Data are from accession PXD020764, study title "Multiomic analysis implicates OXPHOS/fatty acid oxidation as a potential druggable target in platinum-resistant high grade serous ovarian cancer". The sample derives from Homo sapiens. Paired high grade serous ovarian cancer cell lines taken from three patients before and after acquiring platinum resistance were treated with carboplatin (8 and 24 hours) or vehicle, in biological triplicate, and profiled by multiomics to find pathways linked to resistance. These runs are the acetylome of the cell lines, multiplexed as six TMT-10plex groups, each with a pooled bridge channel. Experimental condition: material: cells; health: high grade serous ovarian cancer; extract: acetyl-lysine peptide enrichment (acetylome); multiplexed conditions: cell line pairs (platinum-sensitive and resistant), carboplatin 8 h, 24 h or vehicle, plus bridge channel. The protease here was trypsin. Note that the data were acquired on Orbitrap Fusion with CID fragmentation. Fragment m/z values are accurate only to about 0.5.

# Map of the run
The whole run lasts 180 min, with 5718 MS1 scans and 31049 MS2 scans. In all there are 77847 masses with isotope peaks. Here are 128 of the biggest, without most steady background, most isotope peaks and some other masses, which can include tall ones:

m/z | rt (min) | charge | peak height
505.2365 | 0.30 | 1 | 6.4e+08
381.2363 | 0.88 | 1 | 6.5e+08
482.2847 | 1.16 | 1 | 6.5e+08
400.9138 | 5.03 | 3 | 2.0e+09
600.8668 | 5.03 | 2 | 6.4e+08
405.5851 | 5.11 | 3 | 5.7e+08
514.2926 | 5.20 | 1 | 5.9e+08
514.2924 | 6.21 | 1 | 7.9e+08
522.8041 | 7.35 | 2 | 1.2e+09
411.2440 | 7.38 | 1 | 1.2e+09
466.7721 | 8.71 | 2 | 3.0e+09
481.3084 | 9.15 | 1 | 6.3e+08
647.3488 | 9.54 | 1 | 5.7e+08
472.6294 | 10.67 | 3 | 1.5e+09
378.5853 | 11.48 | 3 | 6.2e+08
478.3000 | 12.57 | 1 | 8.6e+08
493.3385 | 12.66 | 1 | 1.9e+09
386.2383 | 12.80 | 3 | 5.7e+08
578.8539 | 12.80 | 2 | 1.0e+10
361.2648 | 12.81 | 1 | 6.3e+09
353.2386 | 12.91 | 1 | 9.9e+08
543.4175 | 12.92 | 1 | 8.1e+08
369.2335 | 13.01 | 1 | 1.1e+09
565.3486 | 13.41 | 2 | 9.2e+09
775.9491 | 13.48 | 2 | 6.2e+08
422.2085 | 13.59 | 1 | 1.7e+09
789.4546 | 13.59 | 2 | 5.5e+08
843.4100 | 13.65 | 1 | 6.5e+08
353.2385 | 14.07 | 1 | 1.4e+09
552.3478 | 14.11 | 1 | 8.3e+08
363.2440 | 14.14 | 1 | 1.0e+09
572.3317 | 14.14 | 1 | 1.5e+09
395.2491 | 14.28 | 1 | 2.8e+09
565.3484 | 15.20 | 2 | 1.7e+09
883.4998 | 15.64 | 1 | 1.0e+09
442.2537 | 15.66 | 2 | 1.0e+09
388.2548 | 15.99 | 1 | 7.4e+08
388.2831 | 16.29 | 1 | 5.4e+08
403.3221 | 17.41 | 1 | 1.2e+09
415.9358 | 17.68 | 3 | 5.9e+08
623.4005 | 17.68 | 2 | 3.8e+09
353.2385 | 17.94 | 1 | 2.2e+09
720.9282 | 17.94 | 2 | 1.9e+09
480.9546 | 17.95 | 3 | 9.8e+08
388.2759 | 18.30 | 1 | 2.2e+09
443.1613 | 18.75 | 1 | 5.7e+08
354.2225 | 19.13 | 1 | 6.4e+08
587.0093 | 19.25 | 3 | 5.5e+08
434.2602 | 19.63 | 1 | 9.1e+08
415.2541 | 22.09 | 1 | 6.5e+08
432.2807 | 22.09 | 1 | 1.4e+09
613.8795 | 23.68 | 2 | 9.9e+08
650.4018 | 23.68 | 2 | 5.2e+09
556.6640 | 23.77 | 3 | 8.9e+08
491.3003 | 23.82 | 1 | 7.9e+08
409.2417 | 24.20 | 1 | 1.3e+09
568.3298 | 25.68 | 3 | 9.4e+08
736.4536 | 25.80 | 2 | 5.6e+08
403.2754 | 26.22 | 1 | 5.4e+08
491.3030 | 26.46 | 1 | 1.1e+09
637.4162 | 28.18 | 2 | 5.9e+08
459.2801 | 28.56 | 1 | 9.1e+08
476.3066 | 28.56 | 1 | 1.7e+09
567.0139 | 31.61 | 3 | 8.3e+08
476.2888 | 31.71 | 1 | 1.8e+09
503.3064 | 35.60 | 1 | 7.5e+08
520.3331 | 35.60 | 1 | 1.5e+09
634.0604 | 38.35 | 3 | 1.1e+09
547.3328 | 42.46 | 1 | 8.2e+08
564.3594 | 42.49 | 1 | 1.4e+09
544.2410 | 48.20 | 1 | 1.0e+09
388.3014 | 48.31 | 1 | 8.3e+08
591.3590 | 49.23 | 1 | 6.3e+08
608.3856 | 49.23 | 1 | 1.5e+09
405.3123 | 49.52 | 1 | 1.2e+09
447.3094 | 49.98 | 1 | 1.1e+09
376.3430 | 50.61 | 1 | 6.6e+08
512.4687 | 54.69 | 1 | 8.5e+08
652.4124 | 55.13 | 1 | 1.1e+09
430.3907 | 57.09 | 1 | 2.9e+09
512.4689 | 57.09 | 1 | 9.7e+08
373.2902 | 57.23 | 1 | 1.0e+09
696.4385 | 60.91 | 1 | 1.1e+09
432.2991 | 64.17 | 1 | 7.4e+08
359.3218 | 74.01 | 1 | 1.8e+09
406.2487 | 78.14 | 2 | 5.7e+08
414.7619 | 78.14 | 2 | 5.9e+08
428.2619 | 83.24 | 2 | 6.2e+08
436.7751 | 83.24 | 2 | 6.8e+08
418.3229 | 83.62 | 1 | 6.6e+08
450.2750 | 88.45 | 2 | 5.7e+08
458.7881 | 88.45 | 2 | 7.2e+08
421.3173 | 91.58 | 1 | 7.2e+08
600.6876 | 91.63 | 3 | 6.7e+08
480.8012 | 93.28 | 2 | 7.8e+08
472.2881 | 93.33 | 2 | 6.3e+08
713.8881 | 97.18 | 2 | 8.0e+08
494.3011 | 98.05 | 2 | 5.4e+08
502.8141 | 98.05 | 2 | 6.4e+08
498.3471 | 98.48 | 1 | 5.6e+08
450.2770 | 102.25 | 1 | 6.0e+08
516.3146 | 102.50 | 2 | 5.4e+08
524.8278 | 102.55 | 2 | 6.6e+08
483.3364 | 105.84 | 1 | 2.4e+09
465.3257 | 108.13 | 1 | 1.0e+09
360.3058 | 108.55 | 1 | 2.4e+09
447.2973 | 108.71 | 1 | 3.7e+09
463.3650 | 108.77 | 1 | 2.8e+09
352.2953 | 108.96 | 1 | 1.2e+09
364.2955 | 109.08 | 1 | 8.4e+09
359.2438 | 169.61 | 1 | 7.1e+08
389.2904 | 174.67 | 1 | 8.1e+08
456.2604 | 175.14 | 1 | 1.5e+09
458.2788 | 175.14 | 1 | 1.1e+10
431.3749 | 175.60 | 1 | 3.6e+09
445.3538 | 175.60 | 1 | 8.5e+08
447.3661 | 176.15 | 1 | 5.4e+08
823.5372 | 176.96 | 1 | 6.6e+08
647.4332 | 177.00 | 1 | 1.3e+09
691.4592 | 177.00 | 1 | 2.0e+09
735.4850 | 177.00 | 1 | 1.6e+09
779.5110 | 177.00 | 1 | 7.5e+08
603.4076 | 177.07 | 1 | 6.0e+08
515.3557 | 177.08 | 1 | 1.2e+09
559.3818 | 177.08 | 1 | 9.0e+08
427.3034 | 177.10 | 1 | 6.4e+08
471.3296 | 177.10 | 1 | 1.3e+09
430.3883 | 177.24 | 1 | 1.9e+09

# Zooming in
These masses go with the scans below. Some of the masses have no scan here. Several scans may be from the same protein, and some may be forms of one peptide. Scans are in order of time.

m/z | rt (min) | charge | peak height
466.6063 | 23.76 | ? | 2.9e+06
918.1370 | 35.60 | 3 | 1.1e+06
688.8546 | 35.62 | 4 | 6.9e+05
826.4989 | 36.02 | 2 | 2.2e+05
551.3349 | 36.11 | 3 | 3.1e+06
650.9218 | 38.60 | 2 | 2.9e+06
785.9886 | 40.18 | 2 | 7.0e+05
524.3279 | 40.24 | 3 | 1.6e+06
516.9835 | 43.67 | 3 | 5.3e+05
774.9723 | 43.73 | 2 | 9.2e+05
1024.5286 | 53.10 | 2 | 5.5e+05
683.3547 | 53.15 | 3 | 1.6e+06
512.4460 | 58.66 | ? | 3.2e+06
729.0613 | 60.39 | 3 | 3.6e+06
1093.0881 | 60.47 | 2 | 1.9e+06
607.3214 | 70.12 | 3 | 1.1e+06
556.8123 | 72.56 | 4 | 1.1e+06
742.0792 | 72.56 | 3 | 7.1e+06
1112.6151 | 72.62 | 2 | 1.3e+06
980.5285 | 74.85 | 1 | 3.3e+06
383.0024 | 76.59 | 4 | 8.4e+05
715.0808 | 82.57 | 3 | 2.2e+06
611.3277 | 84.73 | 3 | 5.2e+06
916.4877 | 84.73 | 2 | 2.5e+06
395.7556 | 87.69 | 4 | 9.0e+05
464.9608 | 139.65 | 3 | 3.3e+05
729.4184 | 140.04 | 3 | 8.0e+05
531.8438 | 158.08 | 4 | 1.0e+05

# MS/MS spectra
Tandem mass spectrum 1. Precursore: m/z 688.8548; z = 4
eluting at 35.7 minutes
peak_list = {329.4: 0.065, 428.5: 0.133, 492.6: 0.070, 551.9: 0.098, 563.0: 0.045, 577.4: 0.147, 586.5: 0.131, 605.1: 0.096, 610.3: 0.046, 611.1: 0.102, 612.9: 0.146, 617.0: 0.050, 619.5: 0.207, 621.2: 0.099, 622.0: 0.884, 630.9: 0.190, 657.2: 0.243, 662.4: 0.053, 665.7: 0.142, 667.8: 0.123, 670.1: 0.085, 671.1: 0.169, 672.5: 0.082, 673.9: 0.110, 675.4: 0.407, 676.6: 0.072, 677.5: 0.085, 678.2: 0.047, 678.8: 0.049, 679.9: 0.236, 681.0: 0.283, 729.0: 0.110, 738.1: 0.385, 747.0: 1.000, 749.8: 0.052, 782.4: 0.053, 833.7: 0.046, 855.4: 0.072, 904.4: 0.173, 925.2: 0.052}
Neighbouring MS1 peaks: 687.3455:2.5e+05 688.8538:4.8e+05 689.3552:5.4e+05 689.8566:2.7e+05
Proposed peptide: (+229.16)-AQTSTDAPTSAPSAPPSTPTPSAGK(+42.01)R
Assignment confidence: high
Assigned peaks: 747.0 (y15++), 738.1 (y15-H2O++), 657.2 (y6), 619.5 (y12++), 904.4 (b7), 428.5 (y8++), 329.4 (y6++), 782.4 (y16++), 925.2 (y19++)

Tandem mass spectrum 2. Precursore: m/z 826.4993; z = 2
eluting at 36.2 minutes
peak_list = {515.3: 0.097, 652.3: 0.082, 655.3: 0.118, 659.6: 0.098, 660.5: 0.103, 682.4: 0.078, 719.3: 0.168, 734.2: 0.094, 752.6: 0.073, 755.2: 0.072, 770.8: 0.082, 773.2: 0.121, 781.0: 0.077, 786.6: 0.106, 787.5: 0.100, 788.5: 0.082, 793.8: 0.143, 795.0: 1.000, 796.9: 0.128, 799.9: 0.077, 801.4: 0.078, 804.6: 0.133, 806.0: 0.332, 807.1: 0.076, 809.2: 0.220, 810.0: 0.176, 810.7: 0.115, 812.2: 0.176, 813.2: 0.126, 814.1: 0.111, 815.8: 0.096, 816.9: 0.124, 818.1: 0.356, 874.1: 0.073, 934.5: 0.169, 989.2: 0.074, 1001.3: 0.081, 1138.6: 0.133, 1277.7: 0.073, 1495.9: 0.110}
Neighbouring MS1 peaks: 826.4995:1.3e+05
Proposed peptide: (+229.16)-EGVHGGLINK(+42.01)K(+229.16)
Assignment confidence: high
Assigned peaks: 773.2 (y4), 660.5 (y3), 515.3 (b3), 652.3 (b4)

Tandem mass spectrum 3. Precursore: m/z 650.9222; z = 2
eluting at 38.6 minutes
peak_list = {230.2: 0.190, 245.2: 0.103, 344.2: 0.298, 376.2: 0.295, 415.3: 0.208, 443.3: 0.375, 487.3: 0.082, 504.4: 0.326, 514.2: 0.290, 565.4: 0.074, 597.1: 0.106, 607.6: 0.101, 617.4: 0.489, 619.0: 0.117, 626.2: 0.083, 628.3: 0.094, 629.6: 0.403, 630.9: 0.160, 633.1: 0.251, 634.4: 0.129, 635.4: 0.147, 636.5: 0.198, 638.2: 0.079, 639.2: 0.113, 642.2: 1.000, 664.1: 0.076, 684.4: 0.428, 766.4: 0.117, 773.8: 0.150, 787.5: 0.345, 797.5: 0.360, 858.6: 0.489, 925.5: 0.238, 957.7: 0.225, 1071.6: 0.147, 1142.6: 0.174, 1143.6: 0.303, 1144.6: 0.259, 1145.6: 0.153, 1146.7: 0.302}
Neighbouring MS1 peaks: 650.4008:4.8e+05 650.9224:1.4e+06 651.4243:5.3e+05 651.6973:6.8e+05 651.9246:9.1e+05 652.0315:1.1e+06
Proposed peptide: (+229.16)-NVAK(+42.01)LQK(+229.16)
Assignment confidence: very high
Assigned peaks: 642.2 (prec-H2O++), 617.4 (y3), 858.6 (y5), 684.4 (b4), 443.3 (b2), 797.5 (b5), 787.5 (y4), 504.4 (y2), 344.2 (b1), 376.2 (y1), 514.2 (b3), 925.5 (b6), 957.7 (y6), 415.3 (a2), 487.3 (y2-NH3)

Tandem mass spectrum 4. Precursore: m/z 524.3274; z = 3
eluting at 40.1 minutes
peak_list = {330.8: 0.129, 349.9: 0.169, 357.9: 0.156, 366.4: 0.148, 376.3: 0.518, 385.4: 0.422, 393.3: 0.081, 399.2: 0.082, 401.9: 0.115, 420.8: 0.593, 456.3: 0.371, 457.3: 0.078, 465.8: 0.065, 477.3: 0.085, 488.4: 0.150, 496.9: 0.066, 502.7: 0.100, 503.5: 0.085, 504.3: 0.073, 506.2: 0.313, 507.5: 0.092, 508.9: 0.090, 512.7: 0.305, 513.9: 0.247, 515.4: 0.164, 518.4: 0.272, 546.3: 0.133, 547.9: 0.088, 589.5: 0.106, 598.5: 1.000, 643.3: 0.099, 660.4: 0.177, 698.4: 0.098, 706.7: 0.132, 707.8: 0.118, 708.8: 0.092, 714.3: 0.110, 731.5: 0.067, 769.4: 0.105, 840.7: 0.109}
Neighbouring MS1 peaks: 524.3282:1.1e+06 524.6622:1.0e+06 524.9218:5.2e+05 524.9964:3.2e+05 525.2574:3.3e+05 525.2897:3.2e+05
Proposed peptide: (+229.16)-IAGQVAAANK(+42.01)K(+229.16)
Assignment confidence: very high
Assigned peaks: 598.5 (b10++), 420.8 (b7++), 376.3 (y1), 385.4 (b6++), 456.3 (b8++), 518.4 (prec-H2O+++), 660.4 (y3), 349.9 (b5++), 366.4 (y4++), 546.3 (y2), 330.8 (y3++), 401.9 (y5++), 589.5 (b10-H2O++), 769.4 (b6), 643.3 (y3-NH3), 698.4 (b5), 731.5 (y4)

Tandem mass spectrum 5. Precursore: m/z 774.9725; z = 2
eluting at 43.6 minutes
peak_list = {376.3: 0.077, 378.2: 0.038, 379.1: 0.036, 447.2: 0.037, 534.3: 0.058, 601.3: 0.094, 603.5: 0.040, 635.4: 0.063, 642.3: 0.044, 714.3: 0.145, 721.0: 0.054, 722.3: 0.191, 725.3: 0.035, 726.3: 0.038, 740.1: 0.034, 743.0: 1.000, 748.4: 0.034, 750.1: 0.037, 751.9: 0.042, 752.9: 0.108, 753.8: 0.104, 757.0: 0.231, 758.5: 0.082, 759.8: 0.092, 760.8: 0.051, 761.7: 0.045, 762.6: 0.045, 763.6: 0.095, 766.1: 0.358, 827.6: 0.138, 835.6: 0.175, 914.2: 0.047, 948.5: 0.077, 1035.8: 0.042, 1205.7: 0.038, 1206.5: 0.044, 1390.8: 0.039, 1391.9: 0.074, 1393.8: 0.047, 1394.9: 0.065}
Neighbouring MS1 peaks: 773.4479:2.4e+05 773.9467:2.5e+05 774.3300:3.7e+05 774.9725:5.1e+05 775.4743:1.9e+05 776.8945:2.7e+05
Proposed peptide: (+229.16)-NSK(+42.01)LLSTSAK(+229.16)
Assignment confidence: very high
Assigned peaks: 766.1 (prec-H2O++), 722.3 (y5), 835.6 (y6), 714.3 (b4), 827.6 (b5), 601.3 (b3), 948.5 (y7), 376.3 (y1), 635.4 (y4), 534.3 (y3), 603.5 (y9++), 1205.7 (y9), 447.2 (y2)

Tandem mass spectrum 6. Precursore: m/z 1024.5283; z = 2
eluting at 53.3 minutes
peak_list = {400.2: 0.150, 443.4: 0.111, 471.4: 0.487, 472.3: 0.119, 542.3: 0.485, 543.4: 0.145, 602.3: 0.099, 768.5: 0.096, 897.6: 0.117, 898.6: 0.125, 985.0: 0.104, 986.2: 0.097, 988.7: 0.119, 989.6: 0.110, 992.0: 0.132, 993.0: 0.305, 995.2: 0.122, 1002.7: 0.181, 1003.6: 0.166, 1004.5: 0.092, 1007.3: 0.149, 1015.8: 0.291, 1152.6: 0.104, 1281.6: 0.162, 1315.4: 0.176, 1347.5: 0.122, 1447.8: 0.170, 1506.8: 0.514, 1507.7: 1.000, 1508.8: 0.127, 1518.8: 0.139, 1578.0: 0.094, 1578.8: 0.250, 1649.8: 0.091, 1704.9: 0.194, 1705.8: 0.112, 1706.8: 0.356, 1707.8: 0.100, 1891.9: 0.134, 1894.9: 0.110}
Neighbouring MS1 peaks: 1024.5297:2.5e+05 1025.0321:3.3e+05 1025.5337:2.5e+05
Proposed peptide: (+229.16)-LGAAPEEESAYVAGEK(+42.01)R
Assignment confidence: very high
Assigned peaks: 1506.8 (y13), 471.4 (b3), 542.3 (b4), 400.2 (b2), 543.4 (b4 isotope), 1347.5 (b11), 472.3 (b3 isotope), 897.6 (b7), 443.4 (a3), 602.3 (y5), 768.5 (b6)

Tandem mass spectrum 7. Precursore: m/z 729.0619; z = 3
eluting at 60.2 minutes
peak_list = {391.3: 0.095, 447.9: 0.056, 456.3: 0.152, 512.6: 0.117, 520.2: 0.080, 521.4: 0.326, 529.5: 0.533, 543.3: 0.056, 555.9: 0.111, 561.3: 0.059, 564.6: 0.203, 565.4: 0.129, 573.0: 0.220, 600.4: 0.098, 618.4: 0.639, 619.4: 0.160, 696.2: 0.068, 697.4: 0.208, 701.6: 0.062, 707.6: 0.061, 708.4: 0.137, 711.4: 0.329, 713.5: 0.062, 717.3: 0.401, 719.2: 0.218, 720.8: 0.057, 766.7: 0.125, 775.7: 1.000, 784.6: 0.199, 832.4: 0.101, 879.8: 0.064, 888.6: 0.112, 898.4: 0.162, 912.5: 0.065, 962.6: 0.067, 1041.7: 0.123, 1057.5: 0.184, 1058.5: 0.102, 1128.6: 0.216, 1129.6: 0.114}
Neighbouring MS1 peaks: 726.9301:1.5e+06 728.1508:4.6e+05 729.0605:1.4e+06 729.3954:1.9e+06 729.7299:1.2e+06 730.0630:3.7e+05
Proposed peptide: (+229.16)-LLSGPSQESPQTLGK(+42.01)ESR
Assignment confidence: very high
Assigned peaks: 775.7 (b13-H2O++), 618.4 (y5), 529.5 (y9++ or y14+++), 521.4 (b8++), 573.0 (y10++), 1128.6 (b9), 697.4 (b5), 784.6 (b6 or b13++), 1057.5 (y9), 898.4 (b15++), 619.4 (y5 isotope), 456.3 (b2), 1041.7 (b8), 1129.6 (b9 isotope), 555.9 (b9-H2O++), 1058.5 (y9 isotope), 832.4 (y7), 600.4 (b4), 391.3 (y3), 520.2 (y9-H2O++), 962.6 (b16++), 912.5 (b7), 701.6 (y12++), 713.5 (y6-H2O), 561.3 (y4)

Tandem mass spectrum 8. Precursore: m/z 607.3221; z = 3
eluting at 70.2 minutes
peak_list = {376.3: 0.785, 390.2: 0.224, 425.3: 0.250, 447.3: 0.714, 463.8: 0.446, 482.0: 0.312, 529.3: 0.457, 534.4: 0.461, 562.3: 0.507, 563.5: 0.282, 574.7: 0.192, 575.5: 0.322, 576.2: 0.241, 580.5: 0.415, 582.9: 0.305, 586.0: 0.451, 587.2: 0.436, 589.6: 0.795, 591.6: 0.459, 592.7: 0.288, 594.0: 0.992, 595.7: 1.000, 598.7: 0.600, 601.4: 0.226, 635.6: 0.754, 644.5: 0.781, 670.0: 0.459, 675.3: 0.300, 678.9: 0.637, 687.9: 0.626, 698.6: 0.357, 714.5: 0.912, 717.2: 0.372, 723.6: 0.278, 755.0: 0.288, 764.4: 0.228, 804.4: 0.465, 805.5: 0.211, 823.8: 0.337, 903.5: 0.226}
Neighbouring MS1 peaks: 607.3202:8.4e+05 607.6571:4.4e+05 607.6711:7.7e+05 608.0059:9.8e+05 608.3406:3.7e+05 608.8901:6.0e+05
Proposed peptide: (+229.16)-ETPC(+57.02)WIEIHLHR
Assignment confidence: very high
Assigned peaks: 562.3 (y4), 804.4 (y6), 529.3 (a3), 717.2 (b4), 698.6 (b9++), 823.8 (b11++), 675.3 (y5), 755.0 (b10++), 425.3 (y3), 601.4 (prec-H2O+++), 903.5 (b5), 805.5 (y6 isotope)

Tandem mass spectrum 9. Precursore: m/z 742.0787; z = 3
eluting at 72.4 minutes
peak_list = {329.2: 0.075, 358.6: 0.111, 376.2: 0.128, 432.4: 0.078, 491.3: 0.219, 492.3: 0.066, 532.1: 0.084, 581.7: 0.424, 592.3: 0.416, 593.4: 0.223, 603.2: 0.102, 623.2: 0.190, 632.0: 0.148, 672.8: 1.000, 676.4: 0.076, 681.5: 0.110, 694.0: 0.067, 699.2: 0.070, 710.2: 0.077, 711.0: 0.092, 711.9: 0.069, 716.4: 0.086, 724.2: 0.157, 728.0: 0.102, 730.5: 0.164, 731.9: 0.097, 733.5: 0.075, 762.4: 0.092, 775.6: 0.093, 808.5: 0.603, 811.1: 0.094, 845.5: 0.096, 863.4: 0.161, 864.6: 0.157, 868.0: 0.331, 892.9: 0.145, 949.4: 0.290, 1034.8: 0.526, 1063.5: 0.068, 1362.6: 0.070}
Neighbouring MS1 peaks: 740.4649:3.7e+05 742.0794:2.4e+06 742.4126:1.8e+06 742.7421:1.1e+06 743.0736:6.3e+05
Proposed peptide: (+229.16)-STGGAPTFNVTVTK(+42.01)TDK(+229.16)
Assignment confidence: very high
Assigned peaks: 672.8 (b12-H2O++), 581.7 (y8++ or b10++), 592.3 (y3), 491.3 (y2), 863.4 (y5), 632.0 (b11++), 376.2 (y1), 681.5 (b12++), 603.2 (b5), 731.9 (b13++), 845.5 (y5-H2O), 762.4 (y4), 432.4 (y5++), 1063.5 (y7), 492.3 (y2 isotope)

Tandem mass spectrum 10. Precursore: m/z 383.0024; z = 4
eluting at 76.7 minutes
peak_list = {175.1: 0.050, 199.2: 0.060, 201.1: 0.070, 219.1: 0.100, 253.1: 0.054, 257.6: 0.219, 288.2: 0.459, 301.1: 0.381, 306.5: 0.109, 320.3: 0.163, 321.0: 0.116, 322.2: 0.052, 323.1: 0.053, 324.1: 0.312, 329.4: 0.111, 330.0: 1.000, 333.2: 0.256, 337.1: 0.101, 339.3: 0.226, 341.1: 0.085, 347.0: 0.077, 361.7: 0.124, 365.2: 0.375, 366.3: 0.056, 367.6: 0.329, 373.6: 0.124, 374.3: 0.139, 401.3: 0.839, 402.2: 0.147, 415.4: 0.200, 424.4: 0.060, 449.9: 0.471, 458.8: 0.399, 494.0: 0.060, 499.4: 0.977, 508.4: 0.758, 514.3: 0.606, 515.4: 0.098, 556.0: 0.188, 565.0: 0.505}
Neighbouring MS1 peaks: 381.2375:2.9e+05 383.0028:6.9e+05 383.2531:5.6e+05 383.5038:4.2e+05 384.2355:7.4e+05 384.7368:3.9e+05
Proposed peptide: (+229.16)-IVHIHSVIILR
Assignment confidence: high
Competing matches: (+229.16)-EK(+229.16)ADILLLR [very low]
Assigned peaks under the best match: 401.3 (y3), 508.4 (b7++), 514.3 (y4), 565.0 (b8++), 288.2 (y2), 458.8 (b6++), 339.3 (b7+++), 415.4 (b5++), 556.0 (b8-H2O++), 402.2 (y3 isotope), 515.4 (y4 isotope), 201.1 (y3++), 424.4 (b2-H2O), 175.1 (y1)

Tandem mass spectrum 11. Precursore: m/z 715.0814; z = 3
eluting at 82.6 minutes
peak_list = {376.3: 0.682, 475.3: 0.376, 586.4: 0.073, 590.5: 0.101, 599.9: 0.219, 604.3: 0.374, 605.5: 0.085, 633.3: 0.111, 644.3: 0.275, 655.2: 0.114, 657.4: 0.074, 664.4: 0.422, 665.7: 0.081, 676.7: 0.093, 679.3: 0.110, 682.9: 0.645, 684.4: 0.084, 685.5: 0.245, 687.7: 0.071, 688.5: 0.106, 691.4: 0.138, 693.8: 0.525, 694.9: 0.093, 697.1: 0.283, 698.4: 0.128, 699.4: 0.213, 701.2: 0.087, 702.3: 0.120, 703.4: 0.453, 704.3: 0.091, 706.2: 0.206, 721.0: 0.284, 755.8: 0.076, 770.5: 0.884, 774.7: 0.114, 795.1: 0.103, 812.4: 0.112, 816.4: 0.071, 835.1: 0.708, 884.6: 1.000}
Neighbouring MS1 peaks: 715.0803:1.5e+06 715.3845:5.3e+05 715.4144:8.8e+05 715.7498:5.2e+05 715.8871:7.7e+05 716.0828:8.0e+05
Proposed peptide: (+229.16)-ITEAPASEK(+42.01)EIVEVK(+229.16)
Assignment confidence: very high
Assigned peaks: 884.6 (b14++), 770.5 (b12++), 835.1 (b13++), 376.3 (y1), 703.4 (y4), 664.4 (b10++), 475.3 (y2), 604.3 (y3), 721.0 (b11++), 644.3 (b4), 599.9 (b9++), 702.3 (y10++), 655.2 (b10-H2O++), 812.4 (b6), 704.3 (y4 isotope), 657.4 (y9-H2O++), 586.4 (y3-H2O), 816.4 (y5)

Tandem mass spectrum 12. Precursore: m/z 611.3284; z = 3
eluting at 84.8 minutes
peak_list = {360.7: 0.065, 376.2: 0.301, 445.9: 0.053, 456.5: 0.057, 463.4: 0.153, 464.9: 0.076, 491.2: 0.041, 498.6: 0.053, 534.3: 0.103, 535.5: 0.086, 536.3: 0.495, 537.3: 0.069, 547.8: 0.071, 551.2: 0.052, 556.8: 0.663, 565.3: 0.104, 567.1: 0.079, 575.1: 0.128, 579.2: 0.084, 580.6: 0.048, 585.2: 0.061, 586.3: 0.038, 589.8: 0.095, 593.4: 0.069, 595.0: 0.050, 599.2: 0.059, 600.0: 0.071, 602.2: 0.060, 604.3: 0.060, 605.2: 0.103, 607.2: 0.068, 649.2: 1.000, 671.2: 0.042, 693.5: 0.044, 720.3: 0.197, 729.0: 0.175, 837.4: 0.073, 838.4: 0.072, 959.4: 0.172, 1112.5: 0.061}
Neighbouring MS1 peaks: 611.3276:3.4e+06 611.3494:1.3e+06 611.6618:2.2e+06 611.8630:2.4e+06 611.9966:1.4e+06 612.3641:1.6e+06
Proposed peptide: (+229.16)-SFDSEFK(+42.01)LAC(+57.02)K(+229.16)
Assignment confidence: very high
Assigned peaks: 649.2 (b9++), 556.8 (b7++), 536.3 (y2), 376.2 (y1), 720.3 (y4), 729.0 (b10++), 575.1 (y7-NH3++ or y7-H2O++), 605.2 (prec-H2O+++), 579.2 (b3), 547.8 (b7-H2O++), 537.3 (y2 isotope), 607.2 (y3), 360.7 (y4++), 1112.5 (b7), 604.3 (b8-H2O++), 445.9 (y5++), 551.2 (a3)

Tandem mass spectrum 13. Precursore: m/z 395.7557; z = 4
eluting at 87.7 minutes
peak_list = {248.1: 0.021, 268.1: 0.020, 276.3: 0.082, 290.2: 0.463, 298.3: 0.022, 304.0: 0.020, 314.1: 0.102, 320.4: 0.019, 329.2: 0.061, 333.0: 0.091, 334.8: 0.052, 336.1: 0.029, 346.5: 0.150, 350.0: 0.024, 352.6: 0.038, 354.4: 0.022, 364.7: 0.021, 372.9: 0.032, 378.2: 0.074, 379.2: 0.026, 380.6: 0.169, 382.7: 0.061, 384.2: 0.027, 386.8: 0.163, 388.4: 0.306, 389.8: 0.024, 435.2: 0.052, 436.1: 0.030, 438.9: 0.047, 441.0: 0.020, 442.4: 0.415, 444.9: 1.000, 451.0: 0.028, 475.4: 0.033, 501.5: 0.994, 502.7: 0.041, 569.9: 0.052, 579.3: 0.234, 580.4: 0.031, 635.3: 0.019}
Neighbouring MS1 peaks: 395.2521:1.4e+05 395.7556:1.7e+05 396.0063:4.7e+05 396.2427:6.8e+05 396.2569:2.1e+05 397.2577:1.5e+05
Proposed peptide: (+229.16)-VLHLLALRPYR
Assignment confidence: very high
Assigned peaks: 444.9 (y7++), 501.5 (y8++), 290.2 (b3++), 442.4 (b2), 388.4 (y6++), 579.3 (b3), 380.6 (y9+++), 346.5 (b4++), 329.2 (b1), 435.2 (y3), 569.9 (y9++), 438.9 (b6++), 580.4 (b3 isotope)

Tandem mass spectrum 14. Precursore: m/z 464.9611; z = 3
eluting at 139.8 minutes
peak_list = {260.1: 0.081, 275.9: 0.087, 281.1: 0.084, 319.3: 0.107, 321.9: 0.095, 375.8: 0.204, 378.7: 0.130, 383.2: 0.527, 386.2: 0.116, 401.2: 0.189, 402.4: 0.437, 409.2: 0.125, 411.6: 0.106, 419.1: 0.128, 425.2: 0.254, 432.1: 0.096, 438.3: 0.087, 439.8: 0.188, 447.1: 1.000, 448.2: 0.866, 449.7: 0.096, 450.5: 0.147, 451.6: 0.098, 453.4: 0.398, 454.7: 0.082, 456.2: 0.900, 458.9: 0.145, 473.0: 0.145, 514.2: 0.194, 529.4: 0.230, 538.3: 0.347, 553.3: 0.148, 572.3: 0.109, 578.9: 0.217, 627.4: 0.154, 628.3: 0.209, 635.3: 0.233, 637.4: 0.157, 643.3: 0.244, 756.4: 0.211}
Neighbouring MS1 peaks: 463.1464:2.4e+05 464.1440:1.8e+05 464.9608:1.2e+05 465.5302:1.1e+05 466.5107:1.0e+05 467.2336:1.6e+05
Proposed peptide: (+229.16)-GWVALVLHLR
Assignment confidence: very high
Assigned peaks: 538.3 (y4), 425.2 (y3), 643.3 (b4), 756.4 (b5), 375.8 (y6++), 637.4 (y5), 553.3 (b8++), 378.7 (b5++), 572.3 (b3), 319.3 (y5++), 411.6 (y7++)

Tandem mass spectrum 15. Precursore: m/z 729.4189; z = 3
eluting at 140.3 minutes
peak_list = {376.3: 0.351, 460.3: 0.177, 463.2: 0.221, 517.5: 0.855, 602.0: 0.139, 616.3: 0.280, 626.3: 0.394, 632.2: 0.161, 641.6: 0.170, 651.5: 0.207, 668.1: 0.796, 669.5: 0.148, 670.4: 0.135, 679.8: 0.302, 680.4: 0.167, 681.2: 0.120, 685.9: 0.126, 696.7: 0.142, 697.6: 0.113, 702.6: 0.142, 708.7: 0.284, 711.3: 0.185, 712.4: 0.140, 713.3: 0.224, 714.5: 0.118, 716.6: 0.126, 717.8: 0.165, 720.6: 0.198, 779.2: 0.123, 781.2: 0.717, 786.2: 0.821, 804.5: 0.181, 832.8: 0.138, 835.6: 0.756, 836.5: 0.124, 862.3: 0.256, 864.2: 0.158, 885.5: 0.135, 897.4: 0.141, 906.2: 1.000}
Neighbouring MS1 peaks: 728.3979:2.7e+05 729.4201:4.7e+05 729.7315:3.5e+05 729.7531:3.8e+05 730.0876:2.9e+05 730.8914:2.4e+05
Proposed peptide: (+229.16)-TFVNITPAEVGVLVGK(+42.01)DR
Assignment confidence: high
Assigned peaks: 517.5 (y4), 786.2 (b13++), 835.6 (b14++), 679.8 (b11++), 616.3 (y5), 651.5 (b10++), 720.6 (b12-H2O++), 804.5 (b5), 460.3 (y3), 641.6 (y12++), 864.2 (b15++), 602.0 (b9++), 885.5 (y8)

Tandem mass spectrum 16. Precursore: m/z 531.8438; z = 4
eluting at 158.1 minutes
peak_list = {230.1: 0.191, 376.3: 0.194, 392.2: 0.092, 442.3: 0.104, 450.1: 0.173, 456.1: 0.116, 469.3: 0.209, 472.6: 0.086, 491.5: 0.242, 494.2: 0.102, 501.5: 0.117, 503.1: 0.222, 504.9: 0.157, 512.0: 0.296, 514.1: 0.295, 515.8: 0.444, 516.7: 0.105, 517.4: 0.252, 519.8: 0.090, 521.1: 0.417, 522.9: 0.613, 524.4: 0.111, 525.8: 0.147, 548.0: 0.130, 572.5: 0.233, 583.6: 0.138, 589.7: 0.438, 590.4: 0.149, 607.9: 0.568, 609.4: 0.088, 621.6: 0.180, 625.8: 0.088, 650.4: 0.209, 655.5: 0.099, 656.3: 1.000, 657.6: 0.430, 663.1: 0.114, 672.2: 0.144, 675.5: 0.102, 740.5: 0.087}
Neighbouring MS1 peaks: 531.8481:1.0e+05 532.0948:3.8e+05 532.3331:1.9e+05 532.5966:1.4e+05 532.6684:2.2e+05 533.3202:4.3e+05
Proposed peptide: (+229.16)-IRQALVAIFTHLRK(+229.16)
Assignment confidence: very high
Assigned peaks: 607.9 (y8++), 515.8 (y6++), 657.6 (y9++), 491.5 (b7++), 572.5 (y7++), 376.3 (y1), 621.6 (b9++), 672.2 (b10++), 548.0 (b8++), 456.1 (b6++), 609.4 (b3-H2O), 740.5 (b11++ or y11-H2O++)

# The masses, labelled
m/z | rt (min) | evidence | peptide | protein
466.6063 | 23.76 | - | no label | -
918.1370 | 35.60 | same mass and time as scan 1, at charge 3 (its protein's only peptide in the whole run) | (+229.16)-AQTSTDAPTSAPSAPPSTPTPSAGK(+42.01)R | SUGP1 (rests on one peptide)
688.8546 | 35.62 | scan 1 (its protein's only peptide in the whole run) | (+229.16)-AQTSTDAPTSAPSAPPSTPTPSAGK(+42.01)R | SUGP1 (rests on one peptide)
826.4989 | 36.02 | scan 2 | (+229.16)-EGVHGGLINK(+42.01)K(+229.16) | PFN1
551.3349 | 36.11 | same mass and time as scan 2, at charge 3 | (+229.16)-EGVHGGLINK(+42.01)K(+229.16) | PFN1
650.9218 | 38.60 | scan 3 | (+229.16)-NVAK(+42.01)LQK(+229.16) | DYNC1H1
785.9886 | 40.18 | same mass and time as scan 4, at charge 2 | (+229.16)-IAGQVAAANK(+42.01)K(+229.16) | RPS19
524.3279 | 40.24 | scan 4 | (+229.16)-IAGQVAAANK(+42.01)K(+229.16) | RPS19
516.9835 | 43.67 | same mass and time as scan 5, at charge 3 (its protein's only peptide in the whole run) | (+229.16)-NSK(+42.01)LLSTSAK(+229.16) | UBE2E1 (rests on one peptide)
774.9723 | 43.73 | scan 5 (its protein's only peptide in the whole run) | (+229.16)-NSK(+42.01)LLSTSAK(+229.16) | UBE2E1 (rests on one peptide)
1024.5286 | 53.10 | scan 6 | (+229.16)-LGAAPEEESAYVAGEK(+42.01)R | NSFL1C
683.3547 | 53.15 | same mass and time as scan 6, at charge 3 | (+229.16)-LGAAPEEESAYVAGEK(+42.01)R | NSFL1C
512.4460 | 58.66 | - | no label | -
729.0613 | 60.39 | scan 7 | (+229.16)-LLSGPSQESPQTLGK(+42.01)ESR | REPIN1
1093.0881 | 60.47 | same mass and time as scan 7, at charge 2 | (+229.16)-LLSGPSQESPQTLGK(+42.01)ESR | REPIN1
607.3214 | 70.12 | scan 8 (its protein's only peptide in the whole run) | (+229.16)-ETPC(+57.02)WIEIHLHR | SMAD4 (rests on one peptide)
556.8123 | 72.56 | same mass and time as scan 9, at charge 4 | (+229.16)-STGGAPTFNVTVTK(+42.01)TDK(+229.16) | PFN1
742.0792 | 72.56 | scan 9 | (+229.16)-STGGAPTFNVTVTK(+42.01)TDK(+229.16) | PFN1
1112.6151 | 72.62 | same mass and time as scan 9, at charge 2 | (+229.16)-STGGAPTFNVTVTK(+42.01)TDK(+229.16) | PFN1
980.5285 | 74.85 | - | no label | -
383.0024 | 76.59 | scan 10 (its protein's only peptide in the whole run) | (+229.16)-IVHIHSVIILR | BRCC3 (rests on one peptide)
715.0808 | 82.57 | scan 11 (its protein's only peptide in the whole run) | (+229.16)-ITEAPASEK(+42.01)EIVEVK(+229.16) | HMGN5 (rests on one peptide)
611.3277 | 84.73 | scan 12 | (+229.16)-SFDSEFK(+42.01)LAC(+57.02)K(+229.16) | DYNC1H1
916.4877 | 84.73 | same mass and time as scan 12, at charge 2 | (+229.16)-SFDSEFK(+42.01)LAC(+57.02)K(+229.16) | DYNC1H1
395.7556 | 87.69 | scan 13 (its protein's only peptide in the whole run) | (+229.16)-VLHLLALRPYR | ELL (rests on one peptide)
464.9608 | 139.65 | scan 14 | (+229.16)-GWVALVLHLR | REPIN1
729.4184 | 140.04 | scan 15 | (+229.16)-TFVNITPAEVGVLVGK(+42.01)DR | PFN1
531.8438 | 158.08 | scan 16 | (+229.16)-IRQALVAIFTHLRK(+229.16) | DYNC1H1

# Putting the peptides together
- Scans 2, 9 and 15: 3 peptides of Profilin-1 (PFN1, P07737). These scans cover residues 39-56, 92-108 and 117-127 of its 140 residues.
- Scans 3, 12 and 16: 3 peptides of Cytoplasmic dynein 1 heavy chain 1 (DYNC1H1, Q14204). These scans cover residues 353-366, 1646-1652 and 4277-4287 of its 4646 residues.
- Scans 7 and 14: 2 peptides of DNA-binding protein REPIN1 (REPIN1, Q9BWE0). These scans cover residues 19-36 and 127-136 of its 567 residues.